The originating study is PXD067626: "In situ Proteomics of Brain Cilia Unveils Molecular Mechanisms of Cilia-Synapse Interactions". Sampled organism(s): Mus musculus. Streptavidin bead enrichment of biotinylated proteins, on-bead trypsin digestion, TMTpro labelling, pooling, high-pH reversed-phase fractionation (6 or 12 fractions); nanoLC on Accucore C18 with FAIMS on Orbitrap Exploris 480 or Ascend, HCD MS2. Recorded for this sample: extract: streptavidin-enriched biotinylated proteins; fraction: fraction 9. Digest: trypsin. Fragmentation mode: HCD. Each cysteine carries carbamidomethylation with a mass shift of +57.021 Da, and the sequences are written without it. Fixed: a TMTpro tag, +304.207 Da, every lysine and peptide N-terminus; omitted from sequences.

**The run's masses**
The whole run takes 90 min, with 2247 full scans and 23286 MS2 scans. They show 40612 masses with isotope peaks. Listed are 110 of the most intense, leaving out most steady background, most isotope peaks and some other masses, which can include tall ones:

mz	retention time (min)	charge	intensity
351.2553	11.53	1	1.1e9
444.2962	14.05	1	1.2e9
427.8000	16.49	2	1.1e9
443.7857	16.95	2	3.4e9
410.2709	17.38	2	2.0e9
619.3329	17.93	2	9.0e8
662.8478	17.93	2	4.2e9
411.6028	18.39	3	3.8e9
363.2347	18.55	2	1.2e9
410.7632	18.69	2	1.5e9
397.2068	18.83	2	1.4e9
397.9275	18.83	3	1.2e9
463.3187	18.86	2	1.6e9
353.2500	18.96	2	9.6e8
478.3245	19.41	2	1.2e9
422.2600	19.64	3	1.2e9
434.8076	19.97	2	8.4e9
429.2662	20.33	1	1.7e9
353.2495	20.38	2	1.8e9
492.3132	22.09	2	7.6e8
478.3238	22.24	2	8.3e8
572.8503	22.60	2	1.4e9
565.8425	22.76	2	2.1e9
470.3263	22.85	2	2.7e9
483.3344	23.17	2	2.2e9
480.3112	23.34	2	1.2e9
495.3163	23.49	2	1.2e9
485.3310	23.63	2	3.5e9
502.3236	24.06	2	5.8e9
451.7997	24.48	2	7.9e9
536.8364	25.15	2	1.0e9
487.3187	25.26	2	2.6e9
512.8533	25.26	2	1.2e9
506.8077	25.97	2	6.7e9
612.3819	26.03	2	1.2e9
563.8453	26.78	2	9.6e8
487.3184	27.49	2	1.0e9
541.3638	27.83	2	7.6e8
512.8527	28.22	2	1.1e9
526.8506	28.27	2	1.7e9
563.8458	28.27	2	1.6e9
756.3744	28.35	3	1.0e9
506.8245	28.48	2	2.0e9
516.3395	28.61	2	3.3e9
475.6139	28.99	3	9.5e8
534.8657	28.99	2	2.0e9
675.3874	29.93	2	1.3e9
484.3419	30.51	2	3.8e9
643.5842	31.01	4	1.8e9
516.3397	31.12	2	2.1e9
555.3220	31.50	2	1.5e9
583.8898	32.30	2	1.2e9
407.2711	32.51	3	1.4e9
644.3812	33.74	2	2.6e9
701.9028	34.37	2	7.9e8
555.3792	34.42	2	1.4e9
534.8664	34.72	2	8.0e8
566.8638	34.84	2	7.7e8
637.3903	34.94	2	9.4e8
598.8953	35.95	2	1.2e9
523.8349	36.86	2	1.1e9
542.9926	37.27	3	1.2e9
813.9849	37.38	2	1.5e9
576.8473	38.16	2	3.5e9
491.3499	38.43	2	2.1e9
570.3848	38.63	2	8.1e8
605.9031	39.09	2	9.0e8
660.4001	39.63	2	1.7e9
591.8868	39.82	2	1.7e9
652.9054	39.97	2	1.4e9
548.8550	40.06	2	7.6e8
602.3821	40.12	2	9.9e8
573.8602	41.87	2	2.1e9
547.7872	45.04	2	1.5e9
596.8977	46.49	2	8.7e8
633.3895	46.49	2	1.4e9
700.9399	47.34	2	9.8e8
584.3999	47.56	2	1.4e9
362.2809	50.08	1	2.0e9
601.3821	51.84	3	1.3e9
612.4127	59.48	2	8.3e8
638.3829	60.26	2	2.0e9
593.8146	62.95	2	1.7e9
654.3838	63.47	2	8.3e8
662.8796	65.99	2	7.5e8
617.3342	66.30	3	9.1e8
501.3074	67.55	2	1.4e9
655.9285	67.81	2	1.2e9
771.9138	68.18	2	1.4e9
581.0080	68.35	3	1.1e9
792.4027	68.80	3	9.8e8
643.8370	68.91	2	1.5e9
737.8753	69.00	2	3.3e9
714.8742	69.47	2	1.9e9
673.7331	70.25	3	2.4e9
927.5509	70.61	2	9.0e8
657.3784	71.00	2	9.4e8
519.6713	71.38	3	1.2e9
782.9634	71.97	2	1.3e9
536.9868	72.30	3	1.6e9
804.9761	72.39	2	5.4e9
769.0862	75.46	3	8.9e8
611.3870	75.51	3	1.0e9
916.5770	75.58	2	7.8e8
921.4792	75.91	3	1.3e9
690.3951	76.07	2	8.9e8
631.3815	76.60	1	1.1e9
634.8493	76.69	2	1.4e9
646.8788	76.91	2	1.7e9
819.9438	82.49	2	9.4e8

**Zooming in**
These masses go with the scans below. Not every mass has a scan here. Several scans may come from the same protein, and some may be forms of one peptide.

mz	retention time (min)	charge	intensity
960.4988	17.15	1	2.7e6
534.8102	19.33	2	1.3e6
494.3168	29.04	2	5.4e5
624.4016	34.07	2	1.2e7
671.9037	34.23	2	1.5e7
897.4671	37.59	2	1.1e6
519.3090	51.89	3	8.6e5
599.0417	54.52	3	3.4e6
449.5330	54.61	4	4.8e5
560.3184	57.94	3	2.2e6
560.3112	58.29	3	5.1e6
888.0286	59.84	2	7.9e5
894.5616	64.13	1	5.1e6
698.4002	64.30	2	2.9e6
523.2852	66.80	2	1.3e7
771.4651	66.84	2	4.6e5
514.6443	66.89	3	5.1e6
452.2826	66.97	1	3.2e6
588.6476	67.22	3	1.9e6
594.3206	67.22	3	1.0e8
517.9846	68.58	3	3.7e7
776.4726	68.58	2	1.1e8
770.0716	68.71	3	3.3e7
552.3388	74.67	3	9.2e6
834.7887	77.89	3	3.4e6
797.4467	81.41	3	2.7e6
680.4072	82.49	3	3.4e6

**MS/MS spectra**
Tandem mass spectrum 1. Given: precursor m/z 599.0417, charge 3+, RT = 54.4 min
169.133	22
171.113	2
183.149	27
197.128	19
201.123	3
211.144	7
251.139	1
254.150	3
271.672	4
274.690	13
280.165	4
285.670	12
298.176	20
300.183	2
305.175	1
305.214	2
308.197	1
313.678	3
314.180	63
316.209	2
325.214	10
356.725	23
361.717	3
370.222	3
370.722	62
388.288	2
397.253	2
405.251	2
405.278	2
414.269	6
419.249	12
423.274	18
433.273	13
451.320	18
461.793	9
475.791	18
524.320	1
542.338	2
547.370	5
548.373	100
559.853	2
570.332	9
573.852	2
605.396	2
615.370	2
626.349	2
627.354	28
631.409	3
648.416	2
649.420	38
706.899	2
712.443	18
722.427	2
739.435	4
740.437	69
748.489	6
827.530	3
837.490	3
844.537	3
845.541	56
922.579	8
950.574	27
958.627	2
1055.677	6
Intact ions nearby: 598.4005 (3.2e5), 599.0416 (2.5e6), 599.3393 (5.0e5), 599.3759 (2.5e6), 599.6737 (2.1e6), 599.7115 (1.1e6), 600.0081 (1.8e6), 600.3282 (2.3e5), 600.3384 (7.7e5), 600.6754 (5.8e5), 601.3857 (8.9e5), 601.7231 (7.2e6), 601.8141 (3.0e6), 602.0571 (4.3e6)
Putative peptide: QHGIPIPVTPK, probability 99%
Source protein: Argininosuccinate synthase (Ass1, P16460)
Marked peaks:
548.373: y2
740.437: b4
314.180: b3^2
370.722: b4^2
845.541: y5
649.420: y3
627.354: b3
183.149: int. IP-CO
950.574: b6
169.133: int. PV-CO
298.176: int. PVT
197.128: int. PV
451.320: y1
423.274: y5^2
712.443: a4
475.791: b6^2
433.273: b1
274.690: y2^2
285.670: b2^2
419.249: b5^2
325.214: y3^2
570.332: b2
922.579: a6
211.144: int. IP
414.269: y5-H2O^2
748.489: y4
1055.677: y7
280.165: int. PVT-H2O
631.409: y3-H2O
361.717: b4-H2O^2
201.123: int. VT
837.490: b5
827.530: y5-H2O
573.852: b8^2
305.214: cleaved tag
958.627: y6
405.278: a1
615.370: b9-H2O^2
316.209: y3-H2O^2
542.338: a2
722.427: b4-H2O
171.113: int. GI
524.320: b7^2
305.175: b3-H2O^2
308.197: int. PIP

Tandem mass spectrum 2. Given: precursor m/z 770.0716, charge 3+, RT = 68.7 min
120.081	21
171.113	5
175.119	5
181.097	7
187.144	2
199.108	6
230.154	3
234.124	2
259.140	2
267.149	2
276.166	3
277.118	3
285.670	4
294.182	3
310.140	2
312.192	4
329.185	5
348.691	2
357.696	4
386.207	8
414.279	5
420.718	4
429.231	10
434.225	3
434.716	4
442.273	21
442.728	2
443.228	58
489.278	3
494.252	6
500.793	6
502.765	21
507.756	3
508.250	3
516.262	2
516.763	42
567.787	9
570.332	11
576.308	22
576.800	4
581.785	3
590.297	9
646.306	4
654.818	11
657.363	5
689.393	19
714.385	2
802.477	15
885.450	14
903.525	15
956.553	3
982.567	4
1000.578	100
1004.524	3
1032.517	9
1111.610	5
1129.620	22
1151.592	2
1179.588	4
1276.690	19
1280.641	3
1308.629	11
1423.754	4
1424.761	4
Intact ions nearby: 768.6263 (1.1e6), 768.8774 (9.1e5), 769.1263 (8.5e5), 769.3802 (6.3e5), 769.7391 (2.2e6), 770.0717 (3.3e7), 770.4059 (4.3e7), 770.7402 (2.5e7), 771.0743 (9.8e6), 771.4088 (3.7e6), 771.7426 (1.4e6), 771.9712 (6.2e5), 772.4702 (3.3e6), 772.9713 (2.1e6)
Putative peptide: HQSGGNFFEPTLLSNVTR, probability 99%
Source protein: Succinate-semialdehyde dehydrogenase, mitochondrial (Aldh5a1, Q8BWF0)
Marked peaks:
1000.578: y9
443.228: b6^2
516.763: b7^2
1129.620: y10
576.308: y5
442.273: b1
120.081: imm F
1276.690: y11
689.393: y6
802.477: y7
903.525: y8
885.450: b6
1308.629: b9
654.818: b9^2
570.332: b2
590.297: b8^2
1032.517: b7
386.207: b5^2
181.097: int. PT-H2O
500.793: y9^2
199.108: int. PT
414.279: a1
1111.610: y10-H2O
657.363: b3
329.185: b3^2
171.113: int. PT-CO
175.119: y1
1179.588: b8
312.192: int. PTL
285.670: b2^2
434.716: b6-NH3^2
982.567: y9-H2O
646.306: b9-NH3^2
1424.761: y12 iso1
1423.754: y12
357.696: b4^2
508.250: b7-NH3^2
294.182: int. PTL-H2O
1004.524: a7
434.225: b6-H2O^2
581.785: b8-NH3^2
277.118: int. FE
489.278: y4
507.756: b7-H2O^2
1280.641: a9
276.166: y2
348.691: b4-H2O^2
259.140: y2-NH3
1151.592: a8
714.385: b4

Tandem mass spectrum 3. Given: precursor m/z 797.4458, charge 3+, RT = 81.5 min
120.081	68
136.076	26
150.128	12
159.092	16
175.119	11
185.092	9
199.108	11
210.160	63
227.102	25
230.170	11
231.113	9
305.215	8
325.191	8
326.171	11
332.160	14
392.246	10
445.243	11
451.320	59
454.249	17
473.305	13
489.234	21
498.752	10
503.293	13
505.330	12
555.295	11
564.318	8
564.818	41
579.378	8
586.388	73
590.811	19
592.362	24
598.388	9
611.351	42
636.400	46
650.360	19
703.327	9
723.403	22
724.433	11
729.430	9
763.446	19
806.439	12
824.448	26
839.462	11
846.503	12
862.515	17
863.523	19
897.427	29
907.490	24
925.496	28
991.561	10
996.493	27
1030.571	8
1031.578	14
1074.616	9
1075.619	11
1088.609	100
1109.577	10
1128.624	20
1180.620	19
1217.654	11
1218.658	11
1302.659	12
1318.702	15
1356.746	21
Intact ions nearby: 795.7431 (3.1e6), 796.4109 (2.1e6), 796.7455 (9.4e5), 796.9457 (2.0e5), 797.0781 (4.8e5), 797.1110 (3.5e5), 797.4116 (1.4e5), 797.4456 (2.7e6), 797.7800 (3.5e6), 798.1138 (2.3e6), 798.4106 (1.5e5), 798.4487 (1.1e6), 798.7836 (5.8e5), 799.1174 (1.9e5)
Putative peptide: EQGYDVIAYLANIGQK, probability 98%
Source protein: Argininosuccinate synthase (Ass1, P16460)
Marked peaks:
451.320: y1
636.400: y3
897.427: b5
996.493: b6
136.076: imm Y
863.523: y5
1180.620: b8
846.503: y5-NH3
1109.577: b7
579.378: y2
305.215: cleaved tag

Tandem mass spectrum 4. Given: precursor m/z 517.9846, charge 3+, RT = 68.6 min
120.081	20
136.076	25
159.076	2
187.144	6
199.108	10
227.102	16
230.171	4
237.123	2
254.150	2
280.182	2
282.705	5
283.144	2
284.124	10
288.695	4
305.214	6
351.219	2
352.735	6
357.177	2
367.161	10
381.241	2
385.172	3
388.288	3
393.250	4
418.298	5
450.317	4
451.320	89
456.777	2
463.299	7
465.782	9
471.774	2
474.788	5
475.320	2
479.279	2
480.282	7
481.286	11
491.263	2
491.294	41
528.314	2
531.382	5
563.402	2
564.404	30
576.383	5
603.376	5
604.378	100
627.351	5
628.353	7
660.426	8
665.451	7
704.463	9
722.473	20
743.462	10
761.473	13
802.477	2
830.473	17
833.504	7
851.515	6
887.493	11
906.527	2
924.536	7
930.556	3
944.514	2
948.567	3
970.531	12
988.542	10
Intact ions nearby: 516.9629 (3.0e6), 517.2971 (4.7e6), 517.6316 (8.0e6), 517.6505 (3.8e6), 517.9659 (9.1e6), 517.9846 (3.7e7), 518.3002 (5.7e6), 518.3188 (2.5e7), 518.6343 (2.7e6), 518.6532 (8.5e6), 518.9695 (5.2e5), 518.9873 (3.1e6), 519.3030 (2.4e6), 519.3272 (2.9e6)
Putative peptide: WLPEGTLK, probability 99%
Source protein: Long-chain-fatty-acid--CoA ligase 6 (Acsl6, Q91WC3)
Marked peaks:
604.378: b2
451.320: y1
491.294: b1
564.404: y2
722.473: y4
830.473: b4
227.102: int. PE
970.531: b6-H2O
887.493: b5
199.108: int. PE-CO
988.542: b6
284.124: int. PEG
704.463: y4-H2O
465.782: y6-H2O^2
833.504: y5-H2O
463.299: a1
665.451: y3
352.735: y4-H2O^2
305.214: cleaved tag
851.515: y5
474.788: y6^2
576.383: a2
282.705: y2^2
385.172: int. PEGT
930.556: y6-H2O
948.567: y6
159.076: int. GT
802.477: a4

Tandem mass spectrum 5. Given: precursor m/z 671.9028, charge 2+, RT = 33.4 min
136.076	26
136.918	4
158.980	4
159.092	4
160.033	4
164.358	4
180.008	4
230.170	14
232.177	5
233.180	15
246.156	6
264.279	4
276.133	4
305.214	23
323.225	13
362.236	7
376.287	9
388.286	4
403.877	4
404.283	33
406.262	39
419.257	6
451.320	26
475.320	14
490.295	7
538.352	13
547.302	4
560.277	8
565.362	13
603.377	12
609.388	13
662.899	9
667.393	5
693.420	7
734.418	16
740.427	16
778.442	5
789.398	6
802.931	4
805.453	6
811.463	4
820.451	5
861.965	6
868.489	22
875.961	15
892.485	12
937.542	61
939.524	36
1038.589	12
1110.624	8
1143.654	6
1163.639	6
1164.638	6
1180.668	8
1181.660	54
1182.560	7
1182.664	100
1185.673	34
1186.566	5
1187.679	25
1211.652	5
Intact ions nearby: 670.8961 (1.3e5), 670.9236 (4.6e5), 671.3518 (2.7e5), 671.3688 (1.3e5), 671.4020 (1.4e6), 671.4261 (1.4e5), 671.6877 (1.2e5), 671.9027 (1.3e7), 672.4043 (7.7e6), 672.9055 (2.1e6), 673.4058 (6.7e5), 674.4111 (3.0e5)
Putative peptide: VAGAMASK, probability 99%
Source protein: Succinate-semialdehyde dehydrogenase, mitochondrial (Aldh5a1, Q8BWF0)
Marked peaks:
939.524: y7
404.283: b1
451.320: y1
305.214: cleaved tag
868.489: y6
734.418: b5
740.427: y4
475.320: b2
538.352: y2
609.388: y3
892.485: b7
603.377: b4
376.287: a1
662.899: prec-H2O^2
805.453: b6
811.463: y5

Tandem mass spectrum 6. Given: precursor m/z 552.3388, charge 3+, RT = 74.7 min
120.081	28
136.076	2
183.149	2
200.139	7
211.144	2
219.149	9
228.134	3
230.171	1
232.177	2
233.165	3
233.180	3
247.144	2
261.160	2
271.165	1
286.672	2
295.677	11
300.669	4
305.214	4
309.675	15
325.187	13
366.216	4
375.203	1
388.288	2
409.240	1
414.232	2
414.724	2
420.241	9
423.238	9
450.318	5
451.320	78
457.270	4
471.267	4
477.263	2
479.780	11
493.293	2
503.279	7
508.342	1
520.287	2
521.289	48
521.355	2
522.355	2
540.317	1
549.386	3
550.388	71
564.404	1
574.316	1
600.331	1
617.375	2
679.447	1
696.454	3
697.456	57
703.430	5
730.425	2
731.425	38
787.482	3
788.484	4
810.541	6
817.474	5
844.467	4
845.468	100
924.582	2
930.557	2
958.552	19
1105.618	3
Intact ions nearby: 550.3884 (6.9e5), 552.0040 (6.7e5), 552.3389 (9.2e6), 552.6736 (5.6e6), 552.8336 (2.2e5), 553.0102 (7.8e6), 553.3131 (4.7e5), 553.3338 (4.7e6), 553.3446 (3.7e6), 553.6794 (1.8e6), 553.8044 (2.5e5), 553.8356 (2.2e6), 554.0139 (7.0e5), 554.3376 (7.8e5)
Putative peptide: DTPLNIFVK, probability 99%
Source protein: FRY like transcription coactivator (Fryl, F8VQ05)
Marked peaks:
845.468: b5
451.320: y1
550.388: y2
697.456: y3
521.289: b2
731.425: b4
120.081: imm F
958.552: b6
325.187: int. PLN
219.149: int. FV-CO
420.241: b1
503.279: b2-H2O
200.139: int. LN-CO
810.541: y4
817.474: a5
703.430: a4
305.214: cleaved tag
233.165: int. IF-CO
228.134: int. LN
1105.618: b7
261.160: int. IF
930.557: a6
183.149: int. PL-CO
924.582: y5
211.144: int. PL
247.144: int. FV
493.293: a2
600.331: b3-H2O
375.203: int. NIF
679.447: y3-H2O

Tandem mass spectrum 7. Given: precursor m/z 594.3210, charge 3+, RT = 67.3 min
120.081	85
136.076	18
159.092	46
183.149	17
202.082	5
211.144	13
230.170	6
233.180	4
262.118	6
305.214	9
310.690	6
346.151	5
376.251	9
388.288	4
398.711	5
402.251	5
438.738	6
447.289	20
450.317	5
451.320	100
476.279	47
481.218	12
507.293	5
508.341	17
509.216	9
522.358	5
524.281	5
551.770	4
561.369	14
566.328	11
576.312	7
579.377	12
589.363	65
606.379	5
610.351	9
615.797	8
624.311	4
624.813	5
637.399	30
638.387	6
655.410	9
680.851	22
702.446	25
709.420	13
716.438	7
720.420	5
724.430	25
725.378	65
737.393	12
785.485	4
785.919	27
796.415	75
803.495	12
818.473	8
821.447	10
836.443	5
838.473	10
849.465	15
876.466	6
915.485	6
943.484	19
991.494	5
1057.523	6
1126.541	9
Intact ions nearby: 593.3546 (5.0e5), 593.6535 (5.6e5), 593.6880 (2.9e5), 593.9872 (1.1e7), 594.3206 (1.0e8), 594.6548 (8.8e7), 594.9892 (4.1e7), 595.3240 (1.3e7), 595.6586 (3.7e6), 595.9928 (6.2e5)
Putative peptide: AAYDAFNSWK, probability 99%
Source protein: Succinate-semialdehyde dehydrogenase, mitochondrial (Aldh5a1, Q8BWF0)
Marked peaks:
451.320: y1
120.081: imm F
796.415: b5
725.378: b4
159.092: imm W
637.399: y2
724.430: y3
447.289: b2
943.484: b6
136.076: imm Y
838.473: y4
821.447: y4-NH3
610.351: b3
305.214: cleaved tag
376.251: b1
1126.541: b8-H2O
262.118: int. FN
1057.523: b7
310.690: y2-NH3^2
915.485: a6
202.082: int. NS

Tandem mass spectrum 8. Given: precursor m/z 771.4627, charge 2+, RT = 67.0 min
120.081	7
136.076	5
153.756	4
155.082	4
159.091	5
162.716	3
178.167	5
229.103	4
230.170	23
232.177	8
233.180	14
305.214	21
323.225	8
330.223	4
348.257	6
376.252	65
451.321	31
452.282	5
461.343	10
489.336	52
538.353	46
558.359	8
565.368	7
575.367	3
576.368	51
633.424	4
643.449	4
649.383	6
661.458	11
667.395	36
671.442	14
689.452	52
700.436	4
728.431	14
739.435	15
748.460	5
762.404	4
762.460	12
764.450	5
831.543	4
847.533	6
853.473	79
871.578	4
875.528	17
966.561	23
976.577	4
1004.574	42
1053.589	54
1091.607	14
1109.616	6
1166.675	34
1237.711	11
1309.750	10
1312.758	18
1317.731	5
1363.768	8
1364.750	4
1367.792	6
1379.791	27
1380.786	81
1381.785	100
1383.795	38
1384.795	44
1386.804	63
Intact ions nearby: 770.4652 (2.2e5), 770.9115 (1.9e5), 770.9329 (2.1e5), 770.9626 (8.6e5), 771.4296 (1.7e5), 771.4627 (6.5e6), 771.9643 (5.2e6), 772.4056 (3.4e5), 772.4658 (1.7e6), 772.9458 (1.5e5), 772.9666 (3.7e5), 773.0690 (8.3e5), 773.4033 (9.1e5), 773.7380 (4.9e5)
Putative peptide: AISIWESK, probability 99%
Source protein: 5'(3')-deoxyribonucleotidase, mitochondrial (Nt5m, Q8VCE6)
Marked peaks:
853.473: y4
376.252: b1
1053.589: y6
689.452: b4
489.336: b2
576.368: b3
538.353: y2
1004.574: b6
667.395: y3
1166.675: y7
451.321: y1
966.561: y5
305.214: cleaved tag
875.528: b5
671.442: b4-H2O
1091.607: b7
762.460: prec-H2O^2
661.458: a4
461.343: a2
558.359: b3-H2O
649.383: y3-H2O
847.533: a5
348.257: a1
159.091: imm W
976.577: a6

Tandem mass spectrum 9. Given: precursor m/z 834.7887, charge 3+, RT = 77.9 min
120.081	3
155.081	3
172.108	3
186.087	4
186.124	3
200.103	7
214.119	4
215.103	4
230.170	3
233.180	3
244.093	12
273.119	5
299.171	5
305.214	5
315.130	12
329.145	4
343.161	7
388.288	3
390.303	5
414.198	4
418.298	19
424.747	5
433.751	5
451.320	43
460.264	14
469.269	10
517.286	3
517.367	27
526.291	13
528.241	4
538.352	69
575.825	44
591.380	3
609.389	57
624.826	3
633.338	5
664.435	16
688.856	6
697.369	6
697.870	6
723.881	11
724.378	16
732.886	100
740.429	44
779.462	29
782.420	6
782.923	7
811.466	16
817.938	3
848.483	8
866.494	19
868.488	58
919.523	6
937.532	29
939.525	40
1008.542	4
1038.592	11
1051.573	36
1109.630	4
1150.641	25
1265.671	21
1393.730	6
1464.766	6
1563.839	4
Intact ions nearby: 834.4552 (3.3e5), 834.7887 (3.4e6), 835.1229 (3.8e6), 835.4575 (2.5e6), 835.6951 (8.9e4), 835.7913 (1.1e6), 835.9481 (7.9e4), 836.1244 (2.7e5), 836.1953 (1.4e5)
Against scan 5, the neutral mass is about 1159.55 Da heavier. Shared peaks include that scan's y1, y2, y3, y4, y5, y6 and y7. Shifted by that mass: that scan's b1 to 1563.839 (b12 here).
Putative peptide: IVFDSANVDQAVAGAMASK, probability 99%
Source protein: Succinate-semialdehyde dehydrogenase, mitochondrial (Aldh5a1, Q8BWF0)
Marked peaks:
538.352: y2
868.488: y6
609.389: y3
740.429: y4
451.320: y1
939.525: y7
1051.573: b7
779.462: b4
937.532: b6
517.367: b2
1150.641: b8
1265.671: b9
866.494: b5
418.298: b1
664.435: b3
811.466: y5
244.093: int. DQ
315.130: int. DQA
1038.592: y8
848.483: b5-H2O
200.103: int. QA
343.161: int. VDQ
1393.730: b10
919.523: b6-H2O
1464.766: b11
305.214: cleaved tag
273.119: int. SAN
390.303: a1
299.171: int. QAV
414.198: int. VDQA
1563.839: b12
1109.630: y9
215.103: int. VD
329.145: int. NVD
186.087: int. AN
214.119: int. NV
120.081: imm F
186.124: int. NV-CO
591.380: y3-H2O
172.108: int. QA-CO

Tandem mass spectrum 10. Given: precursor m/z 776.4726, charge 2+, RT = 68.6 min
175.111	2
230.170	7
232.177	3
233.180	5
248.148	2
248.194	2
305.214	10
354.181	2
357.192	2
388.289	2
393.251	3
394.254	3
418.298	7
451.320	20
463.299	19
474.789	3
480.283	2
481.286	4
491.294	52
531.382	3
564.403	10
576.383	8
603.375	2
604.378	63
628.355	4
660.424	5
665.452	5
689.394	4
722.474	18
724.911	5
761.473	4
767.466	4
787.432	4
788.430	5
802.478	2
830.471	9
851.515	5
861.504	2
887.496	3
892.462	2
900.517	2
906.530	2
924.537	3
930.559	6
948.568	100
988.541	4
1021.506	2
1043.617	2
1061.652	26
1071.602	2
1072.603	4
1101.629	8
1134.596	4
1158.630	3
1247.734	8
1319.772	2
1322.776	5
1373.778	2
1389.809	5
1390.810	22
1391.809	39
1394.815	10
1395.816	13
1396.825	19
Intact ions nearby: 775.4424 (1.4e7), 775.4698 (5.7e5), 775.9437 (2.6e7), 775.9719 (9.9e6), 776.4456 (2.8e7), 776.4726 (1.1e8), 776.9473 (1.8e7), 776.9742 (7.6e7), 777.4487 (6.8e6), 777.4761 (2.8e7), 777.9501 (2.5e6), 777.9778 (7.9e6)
The same neutral mass as scan 4, at another charge and at about the same time. Recurring here: that scan's b6, y1, y2, y3, y4, y5, y6 and y6^2.
Putative peptide: WLPEGTLK, probability 99%
Source protein: Long-chain-fatty-acid--CoA ligase 6 (Acsl6, Q91WC3)
Marked peaks:
948.568: y6
604.378: b2
491.294: b1
1061.652: y7
451.320: y1
463.299: a1
722.474: y4
305.214: cleaved tag
564.403: y2
830.471: b4
576.383: a2
1101.629: b7
930.559: y6-H2O
851.515: y5
665.452: y3
767.466: prec-H2O^2
988.541: b6
887.496: b5
474.789: y6^2
802.478: a4

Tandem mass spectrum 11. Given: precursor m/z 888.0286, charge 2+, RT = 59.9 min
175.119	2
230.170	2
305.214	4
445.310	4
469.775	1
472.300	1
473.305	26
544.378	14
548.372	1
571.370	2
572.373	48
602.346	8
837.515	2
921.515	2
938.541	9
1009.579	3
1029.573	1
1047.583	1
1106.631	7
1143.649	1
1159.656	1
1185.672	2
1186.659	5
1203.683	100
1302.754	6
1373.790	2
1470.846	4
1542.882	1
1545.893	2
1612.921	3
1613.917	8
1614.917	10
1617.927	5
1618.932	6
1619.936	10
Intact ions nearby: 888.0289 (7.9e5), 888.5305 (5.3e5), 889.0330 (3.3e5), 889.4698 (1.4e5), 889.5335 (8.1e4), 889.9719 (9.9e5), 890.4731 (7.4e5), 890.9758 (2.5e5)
Putative peptide: PAVPPAPGPGQLTLR, probability 99%
Source protein: Synaptic vesicle membrane protein VAT-1 homolog (Vat1, Q62465)
Marked peaks:
1203.683: y12
572.373: b3
473.305: b2
544.378: a3
938.541: y9
602.346: y12^2
1106.631: y11
1302.754: y13
1186.659: y12-NH3
445.310: a2
305.214: cleaved tag
1009.579: y10
921.515: y9-NH3
1185.672: y12-H2O
837.515: b6
175.119: y1
1373.790: y14
469.775: y9^2

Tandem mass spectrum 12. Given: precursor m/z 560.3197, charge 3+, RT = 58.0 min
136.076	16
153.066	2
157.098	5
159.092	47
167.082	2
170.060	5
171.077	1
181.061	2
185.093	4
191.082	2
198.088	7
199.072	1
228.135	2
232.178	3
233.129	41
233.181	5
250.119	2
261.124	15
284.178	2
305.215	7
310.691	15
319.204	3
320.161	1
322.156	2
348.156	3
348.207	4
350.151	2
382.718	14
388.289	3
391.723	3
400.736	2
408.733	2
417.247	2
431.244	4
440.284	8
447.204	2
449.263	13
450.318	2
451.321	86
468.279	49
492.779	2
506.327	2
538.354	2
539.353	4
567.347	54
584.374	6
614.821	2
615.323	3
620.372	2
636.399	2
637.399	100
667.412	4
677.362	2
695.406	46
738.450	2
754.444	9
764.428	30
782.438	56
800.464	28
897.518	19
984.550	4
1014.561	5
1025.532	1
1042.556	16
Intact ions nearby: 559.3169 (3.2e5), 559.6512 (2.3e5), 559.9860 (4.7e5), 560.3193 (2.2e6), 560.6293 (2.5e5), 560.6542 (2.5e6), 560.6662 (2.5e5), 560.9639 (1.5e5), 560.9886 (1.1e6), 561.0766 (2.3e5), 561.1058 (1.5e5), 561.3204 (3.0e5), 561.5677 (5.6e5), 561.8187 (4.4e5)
Putative peptide: YVQSPYWK, probability 99%
Source protein: FRY like transcription coactivator (Fryl, F8VQ05)
Marked peaks:
637.399: y2
451.321: y1
782.438: b4
567.347: b2
468.279: b1
159.092: imm W
695.406: b3
233.129: int. PY-CO
764.428: b4-H2O
800.464: y3
897.518: y4
1042.556: b6
136.076: imm Y
261.124: int. PY
310.691: y2-NH3^2
449.263: y4^2
754.444: a4
440.284: a1
305.215: cleaved tag
157.098: int. SP-CO
1014.561: a6
667.412: a3
539.353: a2
984.550: y5
185.093: int. SP
348.156: int. SPY
319.204: y2^2
492.779: y5^2
447.204: int. PYW
322.156: int. YW-CO
350.151: int. YW
400.736: y3^2
167.082: int. SP-H2O
620.372: y2-NH3
228.135: int. VQ
1025.532: b6-NH3

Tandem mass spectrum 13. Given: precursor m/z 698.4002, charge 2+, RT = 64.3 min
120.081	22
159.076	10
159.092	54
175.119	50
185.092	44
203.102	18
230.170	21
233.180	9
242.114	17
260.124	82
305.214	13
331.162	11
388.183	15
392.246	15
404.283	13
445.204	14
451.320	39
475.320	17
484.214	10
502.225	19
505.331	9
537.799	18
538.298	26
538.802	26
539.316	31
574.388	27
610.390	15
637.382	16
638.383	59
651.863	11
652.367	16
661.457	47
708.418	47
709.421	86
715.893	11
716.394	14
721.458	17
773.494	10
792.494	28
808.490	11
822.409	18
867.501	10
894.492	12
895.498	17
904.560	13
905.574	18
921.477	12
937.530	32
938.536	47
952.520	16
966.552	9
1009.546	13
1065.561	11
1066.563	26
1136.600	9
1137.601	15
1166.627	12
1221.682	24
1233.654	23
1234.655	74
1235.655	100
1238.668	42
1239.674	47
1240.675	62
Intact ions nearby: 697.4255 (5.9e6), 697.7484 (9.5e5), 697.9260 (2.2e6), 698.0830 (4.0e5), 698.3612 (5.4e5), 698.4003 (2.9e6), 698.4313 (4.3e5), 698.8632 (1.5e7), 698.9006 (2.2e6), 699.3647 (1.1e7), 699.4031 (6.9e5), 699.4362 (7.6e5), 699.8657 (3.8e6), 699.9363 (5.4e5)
Putative peptide: GLVFAISNDR, probability 90%
Source protein: Isoform 3 of Serine/threonine-protein kinase DCLK2 (Dclk2, Q6PGN3-3) (or a close relative)
Marked peaks:
175.119: y1
792.494: b5
574.388: b3
1221.682: b9
120.081: imm F
905.574: b6
822.409: y7
475.320: b2
721.458: b4
305.214: cleaved tag
921.477: y8

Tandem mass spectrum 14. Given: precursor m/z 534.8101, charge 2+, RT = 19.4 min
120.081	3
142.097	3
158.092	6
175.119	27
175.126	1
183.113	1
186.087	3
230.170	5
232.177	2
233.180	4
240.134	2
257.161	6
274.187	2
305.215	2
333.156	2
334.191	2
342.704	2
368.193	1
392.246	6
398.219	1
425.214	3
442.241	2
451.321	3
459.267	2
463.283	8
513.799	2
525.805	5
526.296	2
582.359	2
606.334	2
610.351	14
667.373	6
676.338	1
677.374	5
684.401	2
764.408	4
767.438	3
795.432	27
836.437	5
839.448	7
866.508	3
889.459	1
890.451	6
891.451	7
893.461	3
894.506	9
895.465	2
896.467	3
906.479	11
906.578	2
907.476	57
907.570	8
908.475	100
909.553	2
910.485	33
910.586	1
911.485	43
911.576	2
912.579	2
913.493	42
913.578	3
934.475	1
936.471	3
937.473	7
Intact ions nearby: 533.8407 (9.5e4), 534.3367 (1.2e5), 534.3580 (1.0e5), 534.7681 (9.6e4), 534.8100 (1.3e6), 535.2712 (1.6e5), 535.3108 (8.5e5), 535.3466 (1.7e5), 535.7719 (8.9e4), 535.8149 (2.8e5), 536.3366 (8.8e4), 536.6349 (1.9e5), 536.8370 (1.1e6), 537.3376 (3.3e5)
Putative peptide: SAFGQVR, probability 99%
Source protein: Mitochondrial thiamine pyrophosphate carrier (Slc25a19, Q9DAM5)
Marked peaks:
175.119: y1
795.432: b5
610.351: b3
894.506: b6
463.283: b2
257.161: y2-NH3
158.092: y1-NH3
667.373: b4
392.246: b1
525.805: prec-H2O^2
677.374: y6
120.081: imm F
866.508: a6
767.438: a5
606.334: y5
305.215: cleaved tag
459.267: y4
442.241: y4-NH3
274.187: y2
582.359: a3
333.156: int. FGQ
526.296: prec-NH3^2

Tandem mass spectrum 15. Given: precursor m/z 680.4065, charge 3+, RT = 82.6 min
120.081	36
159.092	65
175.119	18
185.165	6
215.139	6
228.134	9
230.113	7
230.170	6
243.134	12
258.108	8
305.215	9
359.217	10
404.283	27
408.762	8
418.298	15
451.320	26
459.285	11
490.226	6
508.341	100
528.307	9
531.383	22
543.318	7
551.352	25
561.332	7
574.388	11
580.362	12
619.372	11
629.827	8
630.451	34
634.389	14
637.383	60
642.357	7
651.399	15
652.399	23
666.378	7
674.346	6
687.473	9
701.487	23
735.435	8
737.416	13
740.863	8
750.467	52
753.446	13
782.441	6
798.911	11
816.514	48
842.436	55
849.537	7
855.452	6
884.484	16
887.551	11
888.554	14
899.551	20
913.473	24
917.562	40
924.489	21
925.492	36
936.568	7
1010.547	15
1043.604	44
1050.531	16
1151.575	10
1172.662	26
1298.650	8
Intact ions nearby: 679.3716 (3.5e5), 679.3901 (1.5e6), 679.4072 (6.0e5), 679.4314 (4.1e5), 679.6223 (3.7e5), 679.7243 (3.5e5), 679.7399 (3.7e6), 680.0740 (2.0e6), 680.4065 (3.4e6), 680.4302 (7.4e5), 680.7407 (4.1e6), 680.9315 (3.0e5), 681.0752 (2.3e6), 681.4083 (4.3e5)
Putative peptide: ILVADTWSVLEGK, probability 99%
Source protein: Queuosine 5'-phosphate N-glycosylase/hydrolase (QNG1, G3X8U3)
Marked peaks:
508.341: y2
159.092: imm W
637.383: y3
750.467: y4
816.514: b5
917.562: b6
630.451: b3
1172.662: b8-H2O
451.320: y1
701.487: b4
531.383: b2
899.551: b6-H2O
418.298: b1
243.134: int. LE
619.372: y3-H2O
305.215: cleaved tag
936.568: y6
849.537: y5
215.139: int. LE-CO

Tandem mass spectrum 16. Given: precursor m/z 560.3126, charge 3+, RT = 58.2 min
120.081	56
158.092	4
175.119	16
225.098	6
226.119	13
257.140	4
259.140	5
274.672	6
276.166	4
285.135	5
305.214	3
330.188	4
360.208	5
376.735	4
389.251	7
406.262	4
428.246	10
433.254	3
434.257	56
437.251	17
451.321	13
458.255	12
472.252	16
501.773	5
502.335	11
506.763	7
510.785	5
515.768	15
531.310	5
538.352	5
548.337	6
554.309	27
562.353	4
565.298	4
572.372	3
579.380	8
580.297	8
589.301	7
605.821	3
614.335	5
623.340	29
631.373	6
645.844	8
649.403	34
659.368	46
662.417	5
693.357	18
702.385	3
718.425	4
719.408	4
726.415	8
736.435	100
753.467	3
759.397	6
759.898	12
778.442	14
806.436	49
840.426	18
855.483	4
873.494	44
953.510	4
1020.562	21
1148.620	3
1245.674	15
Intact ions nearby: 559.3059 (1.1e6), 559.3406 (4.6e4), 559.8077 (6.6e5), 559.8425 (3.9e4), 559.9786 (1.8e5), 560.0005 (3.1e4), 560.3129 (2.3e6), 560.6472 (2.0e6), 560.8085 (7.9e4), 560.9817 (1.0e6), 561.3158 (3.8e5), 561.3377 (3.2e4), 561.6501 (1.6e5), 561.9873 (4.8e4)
Putative peptide: EPQFHSFIITR, probability 99%
Source protein: DENN domain-containing protein 5B (Dennd5b, A2RSQ0)
Marked peaks:
736.435: y6
434.257: b1
120.081: imm F
806.436: b4
659.368: b3
873.494: y7
649.403: y5
623.340: y10^2
554.309: prec-H2O^3
1020.562: y8
437.251: y7^2
175.119: y1
472.252: b5^2
1245.674: y10
515.768: b6^2
778.442: a4
226.119: int. PQ
502.335: y4
428.246: y7-H2O^2
645.844: b8^2
580.297: b7-H2O^2
389.251: y3
506.763: b6-H2O^2
589.301: b7^2
225.098: int. HS
631.373: a3
285.135: int. FH
614.335: y10-H2O^2
531.310: b2
259.140: y2-NH3
510.785: y8^2
360.208: y6-NH3^2
718.425: y6-H2O
257.140: int. FH-CO
276.166: y2
158.092: y1-NH3
855.483: y7-H2O
406.262: a1
719.408: y6-NH3
702.385: b9^2
305.214: cleaved tag
1148.620: y9

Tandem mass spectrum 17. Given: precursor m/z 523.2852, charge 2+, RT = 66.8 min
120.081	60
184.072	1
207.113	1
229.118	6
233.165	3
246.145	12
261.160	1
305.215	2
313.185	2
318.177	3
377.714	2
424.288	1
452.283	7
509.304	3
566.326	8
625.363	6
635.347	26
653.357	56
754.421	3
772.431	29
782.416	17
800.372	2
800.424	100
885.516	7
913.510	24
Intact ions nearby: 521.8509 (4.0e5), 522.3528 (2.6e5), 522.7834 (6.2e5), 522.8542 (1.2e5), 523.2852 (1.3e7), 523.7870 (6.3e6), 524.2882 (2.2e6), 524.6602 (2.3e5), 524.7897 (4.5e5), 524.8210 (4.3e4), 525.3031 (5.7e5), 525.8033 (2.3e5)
Putative peptide: FGGSFLN, probability 99%
Source protein: Queuosine 5'-phosphate N-glycosylase/hydrolase (QNG1, G3X8U3)
Marked peaks:
800.424: b5
120.081: imm F
653.357: b4
772.431: a5
635.347: b4-H2O
913.510: b6
782.416: b5-H2O
246.145: y2
566.326: b3
452.283: b1
885.516: a6
625.363: a4
229.118: y2-NH3
509.304: b2
233.165: int. FL-CO
305.215: cleaved tag
261.160: int. FL
424.288: a1

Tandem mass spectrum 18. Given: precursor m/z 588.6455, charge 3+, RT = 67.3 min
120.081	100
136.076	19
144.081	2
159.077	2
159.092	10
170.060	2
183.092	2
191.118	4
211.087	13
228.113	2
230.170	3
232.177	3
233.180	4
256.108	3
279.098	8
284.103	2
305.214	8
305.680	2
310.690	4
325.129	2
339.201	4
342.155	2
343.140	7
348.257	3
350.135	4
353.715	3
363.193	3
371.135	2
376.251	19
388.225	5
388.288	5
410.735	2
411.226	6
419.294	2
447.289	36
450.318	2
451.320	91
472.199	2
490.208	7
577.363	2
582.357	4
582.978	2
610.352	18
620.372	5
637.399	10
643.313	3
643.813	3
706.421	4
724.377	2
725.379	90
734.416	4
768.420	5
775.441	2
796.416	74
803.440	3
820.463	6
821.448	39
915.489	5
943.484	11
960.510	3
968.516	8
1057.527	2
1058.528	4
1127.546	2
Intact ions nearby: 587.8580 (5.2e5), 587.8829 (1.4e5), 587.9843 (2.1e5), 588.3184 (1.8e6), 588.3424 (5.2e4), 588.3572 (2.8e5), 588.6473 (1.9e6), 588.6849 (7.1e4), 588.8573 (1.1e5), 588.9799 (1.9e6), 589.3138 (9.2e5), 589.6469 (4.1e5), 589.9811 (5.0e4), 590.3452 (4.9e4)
Compared with scan 7, this peptide measures about 17.03 Da lighter. Recurring here: scan 7's b1, b2, b3, b4, b5, b6, y1 and y2. Moved by the same mass: scan 7's y4 to 821.448.
Putative peptide: AAYDAFN[-17.0265]SWK, probability 70%; else anything else, probability 30%
Source protein: Succinate-semialdehyde dehydrogenase, mitochondrial (Aldh5a1, Q8BWF0), if the peptide is right
Marked peaks:
120.081: imm F
451.320: y1
725.379: b4
796.416: b5
821.448: y4
447.289: b2
376.251: b1
136.076: imm Y
610.352: b3
943.484: b6
637.399: y2
159.092: imm W
968.516: y5
279.098: int. YD
305.214: cleaved tag
411.226: y4^2
915.489: a6
768.420: a5
620.372: y2-NH3
706.421: y3-H2O
310.690: y2-NH3^2
582.357: a3
350.135: int. AYD
348.257: a1
803.440: y4-H2O
353.715: y3-H2O^2
371.135: int. N[-17.0265]SW
419.294: a2

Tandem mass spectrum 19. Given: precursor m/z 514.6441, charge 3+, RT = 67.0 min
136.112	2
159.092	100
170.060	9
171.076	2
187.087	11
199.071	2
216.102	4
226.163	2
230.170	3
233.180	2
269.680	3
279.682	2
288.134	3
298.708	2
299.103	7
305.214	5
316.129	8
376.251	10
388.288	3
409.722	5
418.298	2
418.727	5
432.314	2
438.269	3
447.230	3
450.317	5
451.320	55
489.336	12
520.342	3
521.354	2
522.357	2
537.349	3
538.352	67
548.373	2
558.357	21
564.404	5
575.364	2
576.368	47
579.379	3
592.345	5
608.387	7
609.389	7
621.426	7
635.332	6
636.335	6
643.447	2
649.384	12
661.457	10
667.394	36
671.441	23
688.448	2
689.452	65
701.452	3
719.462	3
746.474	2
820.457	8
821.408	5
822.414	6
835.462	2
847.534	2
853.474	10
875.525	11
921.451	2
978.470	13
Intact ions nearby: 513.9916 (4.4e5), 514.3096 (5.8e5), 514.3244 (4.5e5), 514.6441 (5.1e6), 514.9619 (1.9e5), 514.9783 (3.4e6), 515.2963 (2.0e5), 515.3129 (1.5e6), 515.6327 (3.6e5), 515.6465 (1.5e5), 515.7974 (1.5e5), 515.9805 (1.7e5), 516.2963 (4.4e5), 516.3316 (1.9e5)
The same neutral mass as scan 8, at another charge and at about the same time. The peaks in common include scan 8's b2, b3, b4, b5, y1, y2, y3 and y4.
Putative peptide: AISIWESK, probability 99%
Source protein: 5'(3')-deoxyribonucleotidase, mitochondrial (Nt5m, Q8VCE6)
Marked peaks:
159.092: imm W
538.352: y2
689.452: b4
451.320: y1
576.368: b3
667.394: y3
671.441: b4-H2O
558.357: b3-H2O
489.336: b2
649.384: y3-H2O
875.525: b5
376.251: b1
661.457: a4
853.474: y4
316.129: int. WE
418.727: y4-NH3^2
305.214: cleaved tag
269.680: y2^2
288.134: int. WE-CO
520.342: y2-H2O
226.163: y1^2
847.534: a5
835.462: y4-H2O
548.373: a3

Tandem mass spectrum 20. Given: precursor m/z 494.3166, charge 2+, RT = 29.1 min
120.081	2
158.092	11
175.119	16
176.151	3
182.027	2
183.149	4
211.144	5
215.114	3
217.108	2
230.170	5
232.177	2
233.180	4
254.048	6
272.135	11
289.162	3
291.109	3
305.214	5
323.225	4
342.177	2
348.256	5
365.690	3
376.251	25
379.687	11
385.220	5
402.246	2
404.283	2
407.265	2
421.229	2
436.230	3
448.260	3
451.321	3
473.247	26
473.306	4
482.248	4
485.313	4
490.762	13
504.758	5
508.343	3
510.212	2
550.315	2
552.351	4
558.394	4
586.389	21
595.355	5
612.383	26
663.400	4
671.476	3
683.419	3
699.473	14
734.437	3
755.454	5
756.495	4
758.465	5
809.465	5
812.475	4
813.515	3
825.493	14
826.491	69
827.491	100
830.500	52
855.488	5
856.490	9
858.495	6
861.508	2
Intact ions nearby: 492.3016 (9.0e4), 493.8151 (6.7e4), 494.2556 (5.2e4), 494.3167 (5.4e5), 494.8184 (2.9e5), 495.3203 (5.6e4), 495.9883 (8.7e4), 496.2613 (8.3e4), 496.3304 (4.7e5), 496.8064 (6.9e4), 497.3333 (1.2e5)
Putative peptide: APLIGGR, probability 98%
Source protein: Protein phosphatase 1 regulatory inhibitor subunit 16B (Ppp1r16b, Q8VHQ3)
Marked peaks:
612.383: y6
376.251: b1
586.389: b3
175.119: y1
699.473: b4
158.092: y1-NH3
272.135: y3-NH3
385.220: y4-NH3
595.355: y6-NH3
348.256: a1
305.214: cleaved tag
485.313: prec-H2O^2
756.495: b5
558.394: a3
473.306: b2
215.114: y2-NH3
289.162: y3
671.476: a4
813.515: b6
402.246: y4

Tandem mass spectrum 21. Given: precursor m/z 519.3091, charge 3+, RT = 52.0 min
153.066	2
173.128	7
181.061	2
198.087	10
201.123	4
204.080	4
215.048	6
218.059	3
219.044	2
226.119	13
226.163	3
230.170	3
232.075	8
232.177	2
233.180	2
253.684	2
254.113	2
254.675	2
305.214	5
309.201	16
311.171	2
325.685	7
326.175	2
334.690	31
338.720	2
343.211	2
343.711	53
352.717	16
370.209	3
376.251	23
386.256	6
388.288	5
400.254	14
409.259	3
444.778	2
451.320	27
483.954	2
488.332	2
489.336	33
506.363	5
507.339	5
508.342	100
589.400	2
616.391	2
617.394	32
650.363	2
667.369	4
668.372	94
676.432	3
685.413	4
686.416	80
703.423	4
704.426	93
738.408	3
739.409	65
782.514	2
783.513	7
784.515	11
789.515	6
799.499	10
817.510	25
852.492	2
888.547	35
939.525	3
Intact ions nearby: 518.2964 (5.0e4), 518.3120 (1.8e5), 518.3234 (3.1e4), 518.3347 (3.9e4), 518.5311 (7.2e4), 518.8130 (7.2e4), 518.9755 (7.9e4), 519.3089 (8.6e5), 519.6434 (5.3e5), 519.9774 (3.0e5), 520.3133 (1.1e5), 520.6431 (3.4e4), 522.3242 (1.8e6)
Putative peptide: ALQSLACGK, probability 99%
Source protein: Cullin-3 (Cul3, Q9JLV5)
Marked peaks:
508.342: y2
668.372: y3
704.426: b4
686.416: b4-H2O
739.409: y4
888.547: b6
489.336: b2
617.394: b3
334.690: y3^2
451.320: y1
817.510: b5
376.251: b1
799.499: b5-H2O
232.075: int. AC
173.128: int. SL-CO
789.515: a5
305.214: cleaved tag
204.080: int. AC-CO
201.123: int. SL
676.432: a4
939.525: y6
370.209: y4^2
218.059: int. CG
226.163: y1^2
852.492: y5
650.363: y3-H2O
589.400: a3
254.675: y2^2
326.175: y3-NH3^2

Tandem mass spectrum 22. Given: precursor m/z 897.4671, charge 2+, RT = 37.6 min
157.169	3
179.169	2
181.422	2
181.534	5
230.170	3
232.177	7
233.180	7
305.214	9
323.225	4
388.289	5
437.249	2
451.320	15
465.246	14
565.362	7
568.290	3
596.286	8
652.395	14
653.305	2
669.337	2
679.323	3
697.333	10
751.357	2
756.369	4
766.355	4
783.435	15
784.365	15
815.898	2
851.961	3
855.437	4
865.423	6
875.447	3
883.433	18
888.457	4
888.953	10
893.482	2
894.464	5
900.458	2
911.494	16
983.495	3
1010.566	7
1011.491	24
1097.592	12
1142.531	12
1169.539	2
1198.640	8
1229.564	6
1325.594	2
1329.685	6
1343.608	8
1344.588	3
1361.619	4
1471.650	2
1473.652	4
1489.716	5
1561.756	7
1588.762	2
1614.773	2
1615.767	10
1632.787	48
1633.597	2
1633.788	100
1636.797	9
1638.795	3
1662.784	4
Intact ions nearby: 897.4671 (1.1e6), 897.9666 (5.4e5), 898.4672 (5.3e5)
Putative peptide: CMTSVQMSNK, probability 99%
Source protein: FRY like transcription coactivator (Fryl, F8VQ05)
Marked peaks:
1011.491: b6
883.433: b5
911.494: y5
783.435: y4
784.365: b4
451.320: y1
652.395: y3
465.246: b1
1142.531: b7
1097.592: y7
697.333: b3
888.953: prec-NH3^2
305.214: cleaved tag
1343.608: b9
1198.640: y8
596.286: b2
565.362: y2
1010.566: y6
1329.685: y9
865.423: b5-H2O
1229.564: b8
894.464: y5-NH3
888.457: prec-H2O^2
756.369: a4
766.355: b4-H2O
855.437: a5
679.323: b3-H2O
983.495: a6
568.290: a2
669.337: a3
437.249: a1
893.482: y5-H2O
1325.594: b9-H2O

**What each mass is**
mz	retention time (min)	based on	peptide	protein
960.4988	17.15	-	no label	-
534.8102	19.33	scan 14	SAFGQVR	Slc25a19
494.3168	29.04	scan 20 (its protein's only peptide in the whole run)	APLIGGR	Ppp1r16b (rests on one peptide)
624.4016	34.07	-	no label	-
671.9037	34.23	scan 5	VAGAMASK	Aldh5a1
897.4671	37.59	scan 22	CMTSVQMSNK	Fryl
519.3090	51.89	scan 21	ALQSLACGK	Cul3
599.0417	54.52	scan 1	QHGIPIPVTPK	Ass1
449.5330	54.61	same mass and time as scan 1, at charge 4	QHGIPIPVTPK	Ass1
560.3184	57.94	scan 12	YVQSPYWK	Fryl
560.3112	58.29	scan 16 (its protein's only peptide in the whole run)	EPQFHSFIITR	Dennd5b (rests on one peptide)
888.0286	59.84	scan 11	PAVPPAPGPGQLTLR	Vat1
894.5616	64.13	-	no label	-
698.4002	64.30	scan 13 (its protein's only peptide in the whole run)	GLVFAISNDR	Dclk2 (or a close relative) (rests on one peptide)
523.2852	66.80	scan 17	FGGSFLN	QNG1
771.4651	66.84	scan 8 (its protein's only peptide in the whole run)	AISIWESK	Nt5m (rests on one peptide)
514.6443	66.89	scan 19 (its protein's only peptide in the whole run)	AISIWESK	Nt5m (rests on one peptide)
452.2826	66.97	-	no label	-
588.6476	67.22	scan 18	AAYDAFN[-17.0265]SWK (uncertain)	Aldh5a1, if the peptide is right
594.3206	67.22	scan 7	AAYDAFNSWK	Aldh5a1
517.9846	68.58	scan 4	WLPEGTLK	Acsl6
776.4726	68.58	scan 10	WLPEGTLK	Acsl6
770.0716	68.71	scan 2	HQSGGNFFEPTLLSNVTR	Aldh5a1
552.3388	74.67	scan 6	DTPLNIFVK	Fryl
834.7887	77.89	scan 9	IVFDSANVDQAVAGAMASK	Aldh5a1
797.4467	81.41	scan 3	EQGYDVIAYLANIGQK	Ass1
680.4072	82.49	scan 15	ILVADTWSVLEGK	QNG1

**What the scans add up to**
- Scans 1 and 3: 2 peptides of Argininosuccinate synthase (Ass1, P16460). These scans cover residues 26-41 and 166-176 of its 412 residues.
- Scans 2, 5, 7 and 9: 4 peptides of Succinate-semialdehyde dehydrogenase, mitochondrial (Aldh5a1, Q8BWF0). These scans cover residues 92-101, 302-320 and 401-418 of its 523 residues. Scan 18 may belong here too.
- Scans 6, 12 and 22: 3 peptides of FRY like transcription coactivator (Fryl, F8VQ05). These scans cover residues 401-409, 531-540 and 2234-2241 of its 3007 residues.
- Scans 15 and 17: 2 peptides of Queuosine 5'-phosphate N-glycosylase/hydrolase (QNG1, G3X8U3). These scans cover residues 161-167 and 209-221 of its 338 residues.